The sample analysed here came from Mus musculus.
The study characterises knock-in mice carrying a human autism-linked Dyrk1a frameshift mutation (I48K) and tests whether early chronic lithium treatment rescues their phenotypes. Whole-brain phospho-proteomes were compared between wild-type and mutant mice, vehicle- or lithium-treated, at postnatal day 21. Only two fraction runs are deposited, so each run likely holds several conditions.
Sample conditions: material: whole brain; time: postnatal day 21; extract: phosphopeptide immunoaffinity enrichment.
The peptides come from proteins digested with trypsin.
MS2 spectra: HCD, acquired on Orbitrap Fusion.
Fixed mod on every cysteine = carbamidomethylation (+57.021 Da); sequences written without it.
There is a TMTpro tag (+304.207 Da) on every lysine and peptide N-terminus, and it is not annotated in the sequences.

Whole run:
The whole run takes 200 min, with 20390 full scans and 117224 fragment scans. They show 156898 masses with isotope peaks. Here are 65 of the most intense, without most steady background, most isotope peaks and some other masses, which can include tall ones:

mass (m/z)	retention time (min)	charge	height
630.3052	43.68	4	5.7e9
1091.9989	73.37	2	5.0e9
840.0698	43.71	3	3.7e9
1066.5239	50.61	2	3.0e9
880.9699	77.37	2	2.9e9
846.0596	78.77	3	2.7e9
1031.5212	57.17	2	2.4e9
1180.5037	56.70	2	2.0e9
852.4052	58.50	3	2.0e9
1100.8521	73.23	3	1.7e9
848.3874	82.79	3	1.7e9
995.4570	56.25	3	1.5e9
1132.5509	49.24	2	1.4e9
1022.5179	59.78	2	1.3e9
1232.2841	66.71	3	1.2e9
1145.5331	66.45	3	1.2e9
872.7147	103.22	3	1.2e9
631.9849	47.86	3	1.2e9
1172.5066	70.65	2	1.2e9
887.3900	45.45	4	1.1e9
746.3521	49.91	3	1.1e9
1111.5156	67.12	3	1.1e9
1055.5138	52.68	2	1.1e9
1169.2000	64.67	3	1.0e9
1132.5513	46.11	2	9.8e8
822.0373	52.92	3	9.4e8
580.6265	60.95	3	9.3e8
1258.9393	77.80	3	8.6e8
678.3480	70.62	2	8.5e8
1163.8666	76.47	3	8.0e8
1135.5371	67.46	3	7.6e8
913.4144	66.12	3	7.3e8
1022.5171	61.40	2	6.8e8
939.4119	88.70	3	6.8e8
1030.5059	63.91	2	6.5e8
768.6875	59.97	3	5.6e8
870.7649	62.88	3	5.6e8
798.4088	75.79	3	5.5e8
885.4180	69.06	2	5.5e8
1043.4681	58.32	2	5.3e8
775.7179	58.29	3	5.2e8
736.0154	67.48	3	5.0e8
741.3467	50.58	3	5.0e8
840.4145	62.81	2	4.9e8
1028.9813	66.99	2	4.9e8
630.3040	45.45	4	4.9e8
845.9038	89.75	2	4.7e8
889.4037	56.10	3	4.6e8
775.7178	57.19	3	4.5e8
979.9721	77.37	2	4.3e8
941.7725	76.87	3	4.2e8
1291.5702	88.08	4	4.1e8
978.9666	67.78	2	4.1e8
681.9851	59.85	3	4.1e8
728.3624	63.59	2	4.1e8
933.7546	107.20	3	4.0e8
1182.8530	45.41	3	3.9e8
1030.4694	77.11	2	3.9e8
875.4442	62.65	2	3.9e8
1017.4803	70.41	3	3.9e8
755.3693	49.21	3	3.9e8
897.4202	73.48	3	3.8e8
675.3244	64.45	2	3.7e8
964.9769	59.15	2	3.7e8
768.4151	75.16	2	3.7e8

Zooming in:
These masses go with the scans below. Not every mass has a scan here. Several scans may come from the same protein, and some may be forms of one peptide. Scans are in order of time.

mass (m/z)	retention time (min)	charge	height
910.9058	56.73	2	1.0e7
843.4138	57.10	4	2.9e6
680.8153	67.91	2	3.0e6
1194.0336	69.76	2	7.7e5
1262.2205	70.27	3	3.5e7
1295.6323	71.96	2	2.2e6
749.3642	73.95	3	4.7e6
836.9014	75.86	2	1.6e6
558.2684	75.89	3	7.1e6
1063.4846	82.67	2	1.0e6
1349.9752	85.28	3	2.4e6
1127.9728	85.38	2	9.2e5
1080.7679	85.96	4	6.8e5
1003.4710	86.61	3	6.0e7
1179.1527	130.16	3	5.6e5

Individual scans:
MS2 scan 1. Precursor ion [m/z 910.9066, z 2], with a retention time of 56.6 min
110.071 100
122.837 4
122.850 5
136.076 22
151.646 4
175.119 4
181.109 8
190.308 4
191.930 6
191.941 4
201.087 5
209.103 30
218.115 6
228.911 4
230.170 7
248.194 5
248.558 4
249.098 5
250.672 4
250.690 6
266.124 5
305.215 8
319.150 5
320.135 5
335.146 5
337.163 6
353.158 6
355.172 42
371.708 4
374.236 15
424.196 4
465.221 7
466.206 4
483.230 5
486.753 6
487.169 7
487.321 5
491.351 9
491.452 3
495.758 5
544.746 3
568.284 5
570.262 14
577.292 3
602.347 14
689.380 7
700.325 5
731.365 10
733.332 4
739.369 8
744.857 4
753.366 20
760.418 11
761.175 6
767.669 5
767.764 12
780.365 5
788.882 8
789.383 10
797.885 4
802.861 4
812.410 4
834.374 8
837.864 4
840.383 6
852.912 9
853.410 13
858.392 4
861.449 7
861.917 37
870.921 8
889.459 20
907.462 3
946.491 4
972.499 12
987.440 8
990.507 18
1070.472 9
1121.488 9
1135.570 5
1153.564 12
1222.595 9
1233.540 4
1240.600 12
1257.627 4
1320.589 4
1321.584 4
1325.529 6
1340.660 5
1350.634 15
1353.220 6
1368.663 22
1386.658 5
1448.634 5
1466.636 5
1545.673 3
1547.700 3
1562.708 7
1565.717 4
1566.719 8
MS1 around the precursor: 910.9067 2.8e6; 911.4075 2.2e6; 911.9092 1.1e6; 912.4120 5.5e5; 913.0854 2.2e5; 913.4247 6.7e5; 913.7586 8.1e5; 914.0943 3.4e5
Matched peaks: 218.115: y2+ +AQ | 355.172: y3+ +H | 483.230: y4+ +Q | 570.262: y5+ +S | 733.332: y6+ +Y | 834.374: y7+ +T | 1121.488: y10+ +SAE | 700.325: b3+ +S[Phospho]LD | 858.392: b5+ +SA | 987.440: b6+ +E | 1466.636: b10+ | 837.864: b12++ +HA | 201.087: y2-NH3+ | 337.163: y3-H2O+ | 465.221: y4-H2O+ | 466.206: y4-NH3+ | 487.321: b2-H3PO4+ | 602.347: b3-H3PO4+ | 689.380: b4-H3PO4+ | 760.418: b5-H3PO4+ | 840.383: b5-H2O+ | 889.459: b6-H3PO4+ | 990.507: b7-H3PO4+ | 1070.472: b7-H2O+ | 1153.564: b8-H3PO4+ | 1233.540: b8-H2O+ | 1240.600: b9-H3PO4+ | 1368.663: b10-H3PO4+ | 1448.634: b10-H2O+ | 753.366: b11-H3PO4++ | 788.882: b12-H3PO4++ | 861.917: prec-H3PO4++ | 181.109: int. HA-CO | 209.103: int. HA | 266.124: int. QH | 335.146: int. SQH-H2O | 353.158: int. SQH | 424.196: int. SQHA | 110.071: Imm-H | 136.076: Imm-Y | 305.215: intact tag | 789.383: b12-H3PO4++ isotope
Likeliest peptide: S[Phospho]LDSAETYSQHAQ
Match confidence: confident
Also possible: none close

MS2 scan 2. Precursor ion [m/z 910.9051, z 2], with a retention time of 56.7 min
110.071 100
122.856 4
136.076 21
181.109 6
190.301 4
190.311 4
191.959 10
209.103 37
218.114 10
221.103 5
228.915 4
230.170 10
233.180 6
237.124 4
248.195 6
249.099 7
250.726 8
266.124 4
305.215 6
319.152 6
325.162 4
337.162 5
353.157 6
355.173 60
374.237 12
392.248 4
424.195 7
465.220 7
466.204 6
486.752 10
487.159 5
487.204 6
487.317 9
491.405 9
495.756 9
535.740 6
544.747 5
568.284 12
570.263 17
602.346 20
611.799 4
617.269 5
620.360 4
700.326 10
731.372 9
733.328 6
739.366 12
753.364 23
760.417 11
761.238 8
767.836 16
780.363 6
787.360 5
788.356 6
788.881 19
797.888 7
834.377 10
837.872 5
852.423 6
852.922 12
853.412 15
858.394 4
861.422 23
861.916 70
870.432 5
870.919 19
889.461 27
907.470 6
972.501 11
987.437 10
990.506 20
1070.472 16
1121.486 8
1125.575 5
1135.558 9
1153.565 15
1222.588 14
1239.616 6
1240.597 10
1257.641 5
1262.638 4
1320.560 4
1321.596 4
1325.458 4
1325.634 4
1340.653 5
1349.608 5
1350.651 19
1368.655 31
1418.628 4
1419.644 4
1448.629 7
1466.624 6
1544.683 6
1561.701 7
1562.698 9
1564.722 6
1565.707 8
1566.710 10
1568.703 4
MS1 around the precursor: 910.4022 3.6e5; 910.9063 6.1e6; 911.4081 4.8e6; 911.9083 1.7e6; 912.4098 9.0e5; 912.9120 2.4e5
Same precursor as scan 1 and at about the same time. The peaks in common include that scan's b6+, b12++, y2+, y3+, y5+, y6+, y7+ and y10+.
Matched peaks: 218.114: y2+ +AQ | 355.173: y3+ +H | 570.263: y5+ +SQ | 733.328: y6+ +Y | 834.377: y7+ +T | 1121.486: y10+ +SAE | 1349.608: y12+ +LD | 700.326: b3+ +S[Phospho]LD | 787.360: b4+ +S | 858.394: b5+ +A | 987.437: b6+ +E | 837.872: b12++ | 337.162: y3-H2O+ | 465.220: y4-H2O+ | 466.204: y4-NH3+ | 487.317: b2-H3PO4+ | 602.346: b3-H3PO4+ | 760.417: b5-H3PO4+ | 889.461: b6-H3PO4+ | 990.506: b7-H3PO4+ | 1070.472: b7-H2O+ | 1153.565: b8-H3PO4+ | 1240.597: b9-H3PO4+ | 1320.560: b9-H2O+ | 1368.655: b10-H3PO4+ | 1448.629: b10-H2O+ | 753.364: b11-H3PO4++ | 788.881: b12-H3PO4++ | 861.916: prec-H3PO4++ | 181.109: int. HA-CO | 209.103: int. HA | 266.124: int. QH | 353.157: int. SQH | 424.195: int. SQHA | 110.071: Imm-H | 136.076: Imm-Y | 305.215: intact tag
Likeliest peptide: S[Phospho]LDSAETYSQHAQ
Match confidence: confident
Also possible: none close

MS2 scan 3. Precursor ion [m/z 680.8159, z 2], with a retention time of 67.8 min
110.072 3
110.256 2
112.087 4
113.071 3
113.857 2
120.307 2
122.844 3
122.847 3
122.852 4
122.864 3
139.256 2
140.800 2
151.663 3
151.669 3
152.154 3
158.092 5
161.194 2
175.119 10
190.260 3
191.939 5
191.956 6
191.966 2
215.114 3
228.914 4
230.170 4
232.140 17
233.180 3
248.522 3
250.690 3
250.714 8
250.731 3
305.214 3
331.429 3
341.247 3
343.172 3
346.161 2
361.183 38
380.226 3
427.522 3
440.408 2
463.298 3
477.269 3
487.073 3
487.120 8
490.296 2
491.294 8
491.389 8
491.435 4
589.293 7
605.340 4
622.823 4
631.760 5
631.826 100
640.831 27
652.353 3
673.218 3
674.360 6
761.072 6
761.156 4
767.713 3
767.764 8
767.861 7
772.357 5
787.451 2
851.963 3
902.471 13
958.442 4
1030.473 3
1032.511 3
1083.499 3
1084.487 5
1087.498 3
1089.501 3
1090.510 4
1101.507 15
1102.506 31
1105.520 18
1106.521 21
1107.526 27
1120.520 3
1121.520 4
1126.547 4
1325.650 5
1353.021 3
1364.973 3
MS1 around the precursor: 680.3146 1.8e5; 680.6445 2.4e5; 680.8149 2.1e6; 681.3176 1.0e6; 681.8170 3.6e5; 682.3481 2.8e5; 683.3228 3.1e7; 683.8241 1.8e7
Matched peaks: 175.119: y1+ +R | 232.140: y2+ +G | 361.183: y3+ +E | 589.293: y5+ +LD | 491.294: b1+ +W | 605.340: b2+ +N | 158.092: y1-NH3+ | 215.114: y2-NH3+ | 343.172: y3-H2O+ | 772.357: y7-H3PO4+ | 674.360: b3-H3PO4+ | 787.451: b4-H3PO4+ | 902.471: b5-H3PO4+ | 463.298: a1+ | 631.826: prec-H3PO4++ | 112.087: Imm-R-NH3 | 305.214: intact tag
Likeliest peptide: WNS[Phospho]LDEGR
Match confidence: confident
Also possible: none close

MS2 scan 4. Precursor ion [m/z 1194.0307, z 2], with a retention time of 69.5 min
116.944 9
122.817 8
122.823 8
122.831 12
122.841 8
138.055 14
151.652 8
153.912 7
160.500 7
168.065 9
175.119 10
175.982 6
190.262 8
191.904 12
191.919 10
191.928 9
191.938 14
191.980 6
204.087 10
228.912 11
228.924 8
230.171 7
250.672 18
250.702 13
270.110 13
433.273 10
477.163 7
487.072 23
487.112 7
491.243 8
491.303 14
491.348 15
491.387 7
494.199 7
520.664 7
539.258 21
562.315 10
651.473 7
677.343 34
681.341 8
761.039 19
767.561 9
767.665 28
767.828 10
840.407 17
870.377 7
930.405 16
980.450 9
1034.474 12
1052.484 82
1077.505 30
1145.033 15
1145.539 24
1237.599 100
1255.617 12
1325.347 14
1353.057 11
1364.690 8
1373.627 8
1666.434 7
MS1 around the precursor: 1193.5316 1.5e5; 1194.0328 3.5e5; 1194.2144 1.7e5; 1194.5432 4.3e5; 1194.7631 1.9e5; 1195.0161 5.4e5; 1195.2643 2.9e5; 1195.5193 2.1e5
Matched peaks: 175.119: y1+ +R | 433.273: b2+ +GA | 562.315: b3+ +E | 677.343: b4+ +D | 840.407: b5+ +Y | 1052.484: b7+ +PD | 930.405: y8-H3PO4+ | 1237.599: y11-H3PO4+ | 1034.474: b7-H2O+ | 1145.033: prec-H3PO4++ | 1145.539: prec-H3PO4++ isotope
Likeliest peptide: GAEDYPDPPLPHSYSS[Phospho]DR
Match confidence: tentative
Also possible: GAEDYPDPPLPHS[Phospho]YSSDR - doubtful; GAEDYPDPPLPHSYS[Phospho]SDR - doubtful

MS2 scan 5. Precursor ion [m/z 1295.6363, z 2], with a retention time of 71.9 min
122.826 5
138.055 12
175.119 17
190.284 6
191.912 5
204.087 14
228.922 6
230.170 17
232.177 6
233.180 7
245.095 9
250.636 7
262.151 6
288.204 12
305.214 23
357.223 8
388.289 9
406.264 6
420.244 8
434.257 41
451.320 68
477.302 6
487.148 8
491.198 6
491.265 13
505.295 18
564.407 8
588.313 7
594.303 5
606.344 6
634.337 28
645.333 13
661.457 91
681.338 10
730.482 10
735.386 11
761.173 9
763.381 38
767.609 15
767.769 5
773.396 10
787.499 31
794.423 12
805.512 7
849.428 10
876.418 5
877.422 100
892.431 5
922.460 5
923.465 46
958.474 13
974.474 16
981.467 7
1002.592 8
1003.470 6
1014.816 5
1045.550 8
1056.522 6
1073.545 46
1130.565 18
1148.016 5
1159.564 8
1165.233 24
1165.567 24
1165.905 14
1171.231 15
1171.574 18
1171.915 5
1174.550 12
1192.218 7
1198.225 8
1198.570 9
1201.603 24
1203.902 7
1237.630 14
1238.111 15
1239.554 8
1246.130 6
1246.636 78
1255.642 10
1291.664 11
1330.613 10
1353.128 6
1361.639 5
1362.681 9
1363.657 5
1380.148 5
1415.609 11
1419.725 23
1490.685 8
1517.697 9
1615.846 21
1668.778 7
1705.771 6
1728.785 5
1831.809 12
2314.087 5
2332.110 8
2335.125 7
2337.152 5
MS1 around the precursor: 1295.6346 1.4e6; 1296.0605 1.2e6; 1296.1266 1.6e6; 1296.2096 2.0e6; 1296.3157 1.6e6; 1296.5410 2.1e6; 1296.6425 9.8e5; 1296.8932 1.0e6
Matched peaks: 451.320: y1+ +K | 564.407: y2+ +L | 661.457: y3+ +P | 1517.697: y11+ | 434.257: b1+ +E | 505.295: b2+ +A | 634.337: b3+ +E | 763.381: b4+ +E | 877.422: b5+ +N | 974.474: b6+ +P | 1073.545: b7+ +V | 1130.565: b8+ +G | 1201.603: b9+ +A | 1361.639: b10+ +C | 1490.685: b11+ +E | 1705.771: b13+ +SQ | 730.482: y4-H3PO4+ | 787.499: y5-H3PO4+ | 1002.592: y7-H3PO4+ | 1291.664: y9-H3PO4+ | 1419.725: y11-H3PO4+ | 1615.846: y13-H3PO4+ | 1056.522: b7-NH3+ | 1831.809: b15-H3PO4+ | 406.264: a1+ | 477.302: a2+ | 606.344: a3+ | 735.386: a4+ | 849.428: a5+ | 1045.550: a7+ | 1246.636: prec-H3PO4++ | 305.214: intact tag
Likeliest peptide: EAEENPVGACESQGS[Phospho]PLK
Match confidence: fairly confident
Also possible: none close

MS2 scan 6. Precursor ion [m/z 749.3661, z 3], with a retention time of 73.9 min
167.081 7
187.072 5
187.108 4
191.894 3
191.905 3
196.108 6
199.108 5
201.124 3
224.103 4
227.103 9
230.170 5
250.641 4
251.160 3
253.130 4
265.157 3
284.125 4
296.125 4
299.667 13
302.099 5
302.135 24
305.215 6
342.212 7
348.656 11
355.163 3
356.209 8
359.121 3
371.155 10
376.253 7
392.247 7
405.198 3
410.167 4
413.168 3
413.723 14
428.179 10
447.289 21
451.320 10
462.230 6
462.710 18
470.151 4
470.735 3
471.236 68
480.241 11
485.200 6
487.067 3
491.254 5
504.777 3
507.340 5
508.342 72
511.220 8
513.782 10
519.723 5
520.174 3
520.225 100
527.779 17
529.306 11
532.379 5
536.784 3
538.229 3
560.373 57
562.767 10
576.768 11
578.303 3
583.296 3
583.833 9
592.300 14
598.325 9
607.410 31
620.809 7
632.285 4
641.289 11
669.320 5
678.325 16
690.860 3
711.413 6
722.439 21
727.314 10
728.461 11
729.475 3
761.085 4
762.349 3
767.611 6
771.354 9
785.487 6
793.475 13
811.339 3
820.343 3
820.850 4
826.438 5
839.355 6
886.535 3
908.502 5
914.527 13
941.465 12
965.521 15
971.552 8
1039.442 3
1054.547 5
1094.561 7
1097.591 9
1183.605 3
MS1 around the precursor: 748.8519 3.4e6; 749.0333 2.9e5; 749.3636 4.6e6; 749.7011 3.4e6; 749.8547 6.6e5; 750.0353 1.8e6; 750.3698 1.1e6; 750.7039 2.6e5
Matched peaks: 451.320: y1+ +K | 508.342: y2+ +G | 607.410: y3+ +V | 722.439: y4+ +D | 793.475: y5+ +A | 908.502: y6+ +D | 965.521: y7+ +G | 392.247: b1+ +S | 529.306: b2+ +H | 265.157: b2++ | 348.656: b3++ +S[Phospho] | 405.198: b4++ +L | 462.710: b5++ +D | 1039.442: b6+ +D | 520.225: b6++ | 576.768: b7++ +L | 598.325: b3-H3PO4+ | 299.667: b3-H3PO4++ | 711.413: b4-H3PO4+ | 356.209: b4-H3PO4++ | 826.438: b5-H3PO4+ | 413.723: b5-H3PO4++ | 941.465: b6-H3PO4+ | 471.236: b6-H3PO4++ | 511.220: b6-H2O++ | 1054.547: b7-H3PO4+ | 527.779: b7-H3PO4++ | 632.285: b8-NH3++ | 811.339: b12-NH3++ | 187.072: int. DA | 302.099: int. DAD | 359.121: int. GDAD | 305.215: intact tag
Likeliest peptide: SHS[Phospho]LDDLQGDADVGK with an M+1 precursor
Match confidence: fairly confident
Also possible: none close

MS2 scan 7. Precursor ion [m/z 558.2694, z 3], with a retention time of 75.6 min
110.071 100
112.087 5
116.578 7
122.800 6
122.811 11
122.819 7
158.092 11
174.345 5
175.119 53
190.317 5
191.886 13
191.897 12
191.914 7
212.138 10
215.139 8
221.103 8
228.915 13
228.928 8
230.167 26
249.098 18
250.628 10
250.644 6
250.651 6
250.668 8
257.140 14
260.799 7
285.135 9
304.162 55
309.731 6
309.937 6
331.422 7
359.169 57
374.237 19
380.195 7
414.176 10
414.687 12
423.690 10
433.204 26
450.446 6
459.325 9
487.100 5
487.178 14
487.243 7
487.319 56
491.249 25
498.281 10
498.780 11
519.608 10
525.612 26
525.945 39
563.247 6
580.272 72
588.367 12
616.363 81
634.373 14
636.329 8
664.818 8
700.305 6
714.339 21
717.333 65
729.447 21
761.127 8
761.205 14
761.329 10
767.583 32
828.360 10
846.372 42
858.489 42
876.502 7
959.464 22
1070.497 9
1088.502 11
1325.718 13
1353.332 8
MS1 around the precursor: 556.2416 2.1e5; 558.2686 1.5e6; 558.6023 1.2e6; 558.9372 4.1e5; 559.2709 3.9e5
Matched peaks: 175.119: y1+ +R | 304.162: y2+ +E | 433.204: y3+ +E | 580.272: y4+ +F | 717.333: y5+ +H | 359.169: y5++ | 846.372: y6+ +E | 423.690: y6++ | 959.464: y7+ +L | 1088.502: y8+ +E | 714.339: b3+ +S[Phospho]IE | 158.092: y1-NH3+ | 563.247: y4-NH3+ | 700.305: y5-NH3+ | 828.360: y6-H2O+ | 414.687: y6-H2O++ | 1070.497: y8-H2O+ | 487.319: b2-H3PO4+ | 616.363: b3-H3PO4+ | 729.447: b4-H3PO4+ | 858.489: b5-H3PO4+ | 498.281: b6-H3PO4++ | 636.329: b8-H3PO4++ | 525.612: prec-H3PO4+++ | 257.140: int. HF-CO | 285.135: int. HF | 380.195: int. LEH | 414.176: int. EHF | 110.071: Imm-H | 112.087: Imm-R-NH3 | 498.780: b6-H3PO4++ isotope | 525.945: prec-H3PO4+++ isotope
Likeliest peptide: S[Phospho]IELEHFEER
Match confidence: confident
Also possible: none close

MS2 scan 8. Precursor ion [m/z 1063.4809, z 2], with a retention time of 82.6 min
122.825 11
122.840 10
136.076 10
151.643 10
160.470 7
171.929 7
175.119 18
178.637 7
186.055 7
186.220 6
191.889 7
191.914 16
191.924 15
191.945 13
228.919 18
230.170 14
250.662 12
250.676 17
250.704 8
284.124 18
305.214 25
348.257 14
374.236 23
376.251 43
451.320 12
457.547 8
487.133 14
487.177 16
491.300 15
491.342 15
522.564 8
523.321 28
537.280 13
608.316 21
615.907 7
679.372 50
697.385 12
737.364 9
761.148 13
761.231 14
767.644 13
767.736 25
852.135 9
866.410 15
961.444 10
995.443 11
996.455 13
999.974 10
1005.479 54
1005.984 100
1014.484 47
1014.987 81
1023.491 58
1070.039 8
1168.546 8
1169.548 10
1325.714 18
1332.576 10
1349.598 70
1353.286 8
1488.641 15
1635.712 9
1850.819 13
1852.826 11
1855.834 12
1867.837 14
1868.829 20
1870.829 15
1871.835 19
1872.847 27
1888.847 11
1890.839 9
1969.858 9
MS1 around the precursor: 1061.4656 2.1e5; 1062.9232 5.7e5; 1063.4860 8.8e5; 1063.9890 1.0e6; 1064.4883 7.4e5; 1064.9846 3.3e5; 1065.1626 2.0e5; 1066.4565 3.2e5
Matched peaks: 175.119: y1+ +R | 537.280: y5+ | 608.316: y6+ +A | 737.364: y7+ +E | 995.443: y9+ +EE | 1349.598: y12+ +PQE | 376.251: b1+ +A | 523.321: b2+ +F | 1332.576: y12-NH3+ | 679.372: b4-H3PO4+ | 348.257: a1+ | 1014.484: prec-H3PO4++ | 305.214: intact tag | 996.455: y9+ isotope | 1014.987: prec-H3PO4++ isotope
Likeliest peptide: AFSS[Phospho]PQEEEEAGFTGR
Match confidence: fairly confident
Also possible: AFS[Phospho]SPQEEEEAGFTGR - doubtful

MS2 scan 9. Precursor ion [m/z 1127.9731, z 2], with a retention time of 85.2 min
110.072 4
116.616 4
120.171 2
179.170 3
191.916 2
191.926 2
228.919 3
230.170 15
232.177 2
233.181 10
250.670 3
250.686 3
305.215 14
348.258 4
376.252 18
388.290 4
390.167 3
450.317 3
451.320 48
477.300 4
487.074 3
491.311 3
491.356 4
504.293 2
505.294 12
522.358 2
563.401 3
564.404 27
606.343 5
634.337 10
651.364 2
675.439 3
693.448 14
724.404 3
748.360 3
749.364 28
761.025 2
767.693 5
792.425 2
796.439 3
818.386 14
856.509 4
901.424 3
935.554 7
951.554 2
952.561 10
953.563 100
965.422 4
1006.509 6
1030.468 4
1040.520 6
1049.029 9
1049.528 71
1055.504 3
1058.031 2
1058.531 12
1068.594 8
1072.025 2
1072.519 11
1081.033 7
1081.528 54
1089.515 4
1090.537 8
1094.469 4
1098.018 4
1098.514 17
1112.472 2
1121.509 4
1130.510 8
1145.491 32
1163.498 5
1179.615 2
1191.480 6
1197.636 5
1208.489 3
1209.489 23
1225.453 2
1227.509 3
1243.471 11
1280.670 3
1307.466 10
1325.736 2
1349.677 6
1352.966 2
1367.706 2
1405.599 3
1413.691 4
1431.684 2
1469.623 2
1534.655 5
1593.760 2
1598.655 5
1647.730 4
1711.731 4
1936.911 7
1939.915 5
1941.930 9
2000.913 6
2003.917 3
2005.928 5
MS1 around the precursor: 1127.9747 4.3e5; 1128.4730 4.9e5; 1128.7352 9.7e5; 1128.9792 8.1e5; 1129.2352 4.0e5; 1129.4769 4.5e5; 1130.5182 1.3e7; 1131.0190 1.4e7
Matched peaks: none made
Likeliest peptide: unassigned

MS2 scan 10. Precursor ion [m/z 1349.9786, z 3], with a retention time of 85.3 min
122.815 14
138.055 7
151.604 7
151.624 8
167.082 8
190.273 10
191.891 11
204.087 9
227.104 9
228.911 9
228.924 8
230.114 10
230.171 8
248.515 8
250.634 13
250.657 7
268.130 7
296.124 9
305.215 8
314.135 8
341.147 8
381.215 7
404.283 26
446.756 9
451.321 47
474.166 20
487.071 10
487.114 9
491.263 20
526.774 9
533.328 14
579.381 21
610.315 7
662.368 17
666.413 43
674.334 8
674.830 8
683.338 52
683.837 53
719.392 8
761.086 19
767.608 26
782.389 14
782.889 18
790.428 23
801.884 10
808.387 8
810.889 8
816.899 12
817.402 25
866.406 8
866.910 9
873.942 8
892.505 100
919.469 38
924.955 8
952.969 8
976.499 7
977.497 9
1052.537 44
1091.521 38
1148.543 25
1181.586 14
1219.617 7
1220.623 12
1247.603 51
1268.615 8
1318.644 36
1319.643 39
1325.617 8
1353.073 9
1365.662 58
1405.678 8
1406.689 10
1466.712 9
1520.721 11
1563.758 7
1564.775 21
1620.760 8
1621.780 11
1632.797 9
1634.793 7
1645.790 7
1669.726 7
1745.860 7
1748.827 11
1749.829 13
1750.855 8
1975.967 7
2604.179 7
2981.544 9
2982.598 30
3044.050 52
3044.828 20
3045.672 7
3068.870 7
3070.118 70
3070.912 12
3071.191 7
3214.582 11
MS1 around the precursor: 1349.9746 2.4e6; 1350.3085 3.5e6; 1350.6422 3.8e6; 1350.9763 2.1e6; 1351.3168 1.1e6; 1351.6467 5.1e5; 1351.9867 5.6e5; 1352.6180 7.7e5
Matched peaks: 451.321: y1+ +K | 579.381: y2+ +Q | 666.413: y3+ +S | 892.505: y5+ +PE | 446.756: y5++ | 1052.537: y6+ +C | 526.774: y6++ | 1181.586: y7+ +E | 1268.615: y8+ +S | 1365.662: y9+ +P | 683.338: y9++ | 1466.712: y10+ +T | 1563.758: y11+ +P | 782.389: y11++ | 404.283: b1+ +V | 533.328: b2+ +E | 662.368: b3+ +E | 719.392: b4+ +G | 790.428: b5+ +A | 919.469: b6+ +E | 976.499: b7+ +G | 1091.521: b8+ +D | 1148.543: b9+ +G | 1247.603: b10+ +V | 1318.644: b11+ +A | 1405.678: b12+ +S | 1620.760: b14+ +NT | 1748.827: b15+ +Q | 1975.967: b17+ +VQ | 674.334: y9-H2O++ | 674.830: y9-NH3++ | 1632.797: y12-H3PO4+ | 816.899: y12-H3PO4++ | 1745.860: y13-H3PO4+ | 1219.617: a10+ | 227.104: int. PE | 230.114: int. TQ | 296.124: int. PSE-H2O | 314.135: int. PSE | 474.166: int. PSEC | 305.215: intact tag | 683.837: y9++ isotope | 782.889: y11++ isotope | 977.497: b7+ isotope | 1319.643: b11+ isotope | 1406.689: b12+ isotope | 1749.829: b15+ isotope
Likeliest peptide: VEEGAEGDGVASNTQVQASALS[Phospho]PTPSECPESQK
Match confidence: confident
Also possible: none close

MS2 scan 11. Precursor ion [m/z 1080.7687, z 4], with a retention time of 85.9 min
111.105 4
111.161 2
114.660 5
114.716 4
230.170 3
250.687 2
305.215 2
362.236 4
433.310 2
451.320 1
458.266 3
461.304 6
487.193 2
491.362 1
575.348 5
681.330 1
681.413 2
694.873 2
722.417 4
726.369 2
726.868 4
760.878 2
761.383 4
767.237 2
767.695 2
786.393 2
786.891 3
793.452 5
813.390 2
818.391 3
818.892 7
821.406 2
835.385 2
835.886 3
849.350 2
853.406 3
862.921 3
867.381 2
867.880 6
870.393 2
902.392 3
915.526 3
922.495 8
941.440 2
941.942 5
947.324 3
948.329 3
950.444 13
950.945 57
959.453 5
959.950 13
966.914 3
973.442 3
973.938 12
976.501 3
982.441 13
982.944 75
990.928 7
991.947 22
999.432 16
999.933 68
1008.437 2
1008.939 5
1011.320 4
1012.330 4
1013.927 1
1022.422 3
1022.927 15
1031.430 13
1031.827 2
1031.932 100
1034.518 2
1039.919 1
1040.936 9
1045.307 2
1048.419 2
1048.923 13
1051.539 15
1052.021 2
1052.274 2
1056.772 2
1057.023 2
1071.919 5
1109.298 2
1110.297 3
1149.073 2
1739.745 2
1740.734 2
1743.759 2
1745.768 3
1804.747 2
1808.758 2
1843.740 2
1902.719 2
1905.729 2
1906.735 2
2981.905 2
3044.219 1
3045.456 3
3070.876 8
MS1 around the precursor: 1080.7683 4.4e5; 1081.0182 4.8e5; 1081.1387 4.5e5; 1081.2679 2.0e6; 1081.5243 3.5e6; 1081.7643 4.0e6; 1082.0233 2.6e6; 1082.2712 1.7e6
Matched peaks: 451.320: y1+ +K | 681.413: y3+ +TE | 915.526: y5+ +PH | 458.266: y5++ | 976.501: b7+ | 813.390: b14++ | 862.921: b15++ +V | 1034.518: b18++ +LTE | 433.310: y1-H2O+ | 305.215: intact tag
Likeliest peptide: AVEGEGEPAAAHSDVLTEVEGPVDTAEASS[Phospho]DPHTEK
Match confidence: doubtful
Also possible: AVEGEGEPAAAHSDVLTEVEGPVDTAEAS[Phospho]SDPHTEK - doubtful; AVEGEGEPAAAHSDVLTEVEGPVDT[Phospho]AEASSDPHTEK - doubtful

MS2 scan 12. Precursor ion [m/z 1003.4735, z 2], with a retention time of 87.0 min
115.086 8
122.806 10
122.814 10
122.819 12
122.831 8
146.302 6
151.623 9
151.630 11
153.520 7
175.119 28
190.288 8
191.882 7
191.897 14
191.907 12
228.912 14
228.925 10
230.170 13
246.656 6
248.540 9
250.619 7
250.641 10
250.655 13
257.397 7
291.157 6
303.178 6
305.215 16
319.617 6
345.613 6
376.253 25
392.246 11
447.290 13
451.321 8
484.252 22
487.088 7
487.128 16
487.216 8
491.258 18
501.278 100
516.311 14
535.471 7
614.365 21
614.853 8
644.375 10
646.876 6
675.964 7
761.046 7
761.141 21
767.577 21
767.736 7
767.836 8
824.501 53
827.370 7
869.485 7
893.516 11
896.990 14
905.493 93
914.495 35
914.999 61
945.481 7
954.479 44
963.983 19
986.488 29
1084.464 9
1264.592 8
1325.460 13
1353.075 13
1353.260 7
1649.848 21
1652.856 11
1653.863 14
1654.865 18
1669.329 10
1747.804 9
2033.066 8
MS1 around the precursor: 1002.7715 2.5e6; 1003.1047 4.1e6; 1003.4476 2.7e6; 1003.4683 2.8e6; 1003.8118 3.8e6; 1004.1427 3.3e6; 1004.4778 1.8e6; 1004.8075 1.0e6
Matched peaks: 175.119: y1+ +R | 303.178: y2+ +Q | 501.278: y4+ +PT | 614.365: y5+ +L | 824.501: y7+ +PL | 1264.592: y11+ | 376.253: b1+ +A | 447.290: b2+ +A | 484.252: y4-NH3+ | 893.516: y8-H3PO4+ | 516.311: b3-H3PO4+ | 644.375: b4-H3PO4+ | 1084.464: b8-H3PO4+ | 954.479: prec-H3PO4++ | 305.215: intact tag
Likeliest peptide: AAS[Phospho]QGSES[Phospho]PLLPTQR
Match confidence: fairly confident
Also possible: none close

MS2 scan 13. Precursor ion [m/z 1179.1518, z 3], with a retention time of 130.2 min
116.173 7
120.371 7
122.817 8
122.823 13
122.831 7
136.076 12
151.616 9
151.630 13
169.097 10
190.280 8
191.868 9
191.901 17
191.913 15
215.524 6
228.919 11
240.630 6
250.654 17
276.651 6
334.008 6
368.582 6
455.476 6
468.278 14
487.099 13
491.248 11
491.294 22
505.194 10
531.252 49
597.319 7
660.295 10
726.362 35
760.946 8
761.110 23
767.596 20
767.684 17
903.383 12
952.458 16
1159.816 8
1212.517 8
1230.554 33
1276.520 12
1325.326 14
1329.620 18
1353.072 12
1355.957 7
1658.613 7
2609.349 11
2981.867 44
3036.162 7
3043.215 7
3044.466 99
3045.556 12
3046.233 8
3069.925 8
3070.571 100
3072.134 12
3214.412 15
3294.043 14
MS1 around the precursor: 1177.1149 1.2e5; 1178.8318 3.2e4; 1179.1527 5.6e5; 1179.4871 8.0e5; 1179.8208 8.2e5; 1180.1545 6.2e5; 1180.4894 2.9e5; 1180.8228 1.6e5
Matched peaks: 531.252: y5+ | 660.295: y6+ +E | 903.383: y8+ +NE | 1276.520: y11+ +PEM[Oxidation] | 468.278: b1+ +Y | 597.319: b2+ +E | 726.362: b3+ +E | 952.458: b5+ +PE | 1230.554: b7+ +YD | 1329.620: b8+ +V | 1212.517: y11-CH4SO+ | 505.194: int. PEYD | 136.076: Imm-Y
Likeliest peptide: YEEPEYDVPAFGFDS[Phospho]EPEM[Oxidation]NEEPSGDR
Match confidence: fairly confident
Also possible: none close

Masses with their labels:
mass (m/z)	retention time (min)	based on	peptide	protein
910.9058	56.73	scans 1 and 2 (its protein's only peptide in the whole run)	S[Phospho]LDSAETYSQHAQ	Sorbs2 (rests on one peptide)
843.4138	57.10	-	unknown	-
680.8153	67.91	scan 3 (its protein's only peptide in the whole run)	WNS[Phospho]LDEGR	Rc3h2 (rests on one peptide)
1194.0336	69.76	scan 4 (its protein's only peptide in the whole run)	GAEDYPDPPLPHSYSS[Phospho]DR (site uncertain)	Sorbs2 (rests on one peptide)
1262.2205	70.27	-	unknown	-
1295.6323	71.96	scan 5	EAEENPVGACESQGS[Phospho]PLK	Sh3pxd2a
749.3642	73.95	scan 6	SHS[Phospho]LDDLQGDADVGK with an M+1 precursor	Sash1
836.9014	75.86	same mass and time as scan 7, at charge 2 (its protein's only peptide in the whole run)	S[Phospho]IELEHFEER	Dclk2 (or a close relative) (rests on one peptide)
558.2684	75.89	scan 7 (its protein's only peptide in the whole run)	S[Phospho]IELEHFEER	Dclk2 (or a close relative) (rests on one peptide)
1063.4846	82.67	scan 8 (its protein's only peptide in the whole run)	AFSS[Phospho]PQEEEEAGFTGR (site uncertain)	Eloa (rests on one peptide)
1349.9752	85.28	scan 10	VEEGAEGDGVASNTQVQASALS[Phospho]PTPSECPESQK	Ogfr
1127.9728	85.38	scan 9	unknown	-
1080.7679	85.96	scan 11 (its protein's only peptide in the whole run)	AVEGEGEPAAAHSDVLTEVEGPVDTAEASS[Phospho]DPHTEK (only a guess)	Akap8, if the peptide is right (rests on one peptide)
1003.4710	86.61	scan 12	AAS[Phospho]QGSES[Phospho]PLLPTQR	Sh3pxd2a
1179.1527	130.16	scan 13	YEEPEYDVPAFGFDS[Phospho]EPEM[Oxidation]NEEPSGDR	Sh3pxd2a

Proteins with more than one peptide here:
- Scans 1, 2 and 4: 2 peptides of Sorbin and SH3 domain-containing protein 2 (Sorbs2, Q3UTJ2). These scans cover residues 130-142 and 1083-1100 of its 1180 residues.
- Scans 5, 12 and 13: 3 peptides of SH3 and PX domain-containing protein 2A (Sh3pxd2a, O89032). These scans cover residues 532-549, 552-578 and 1027-1041 of its 1124 residues.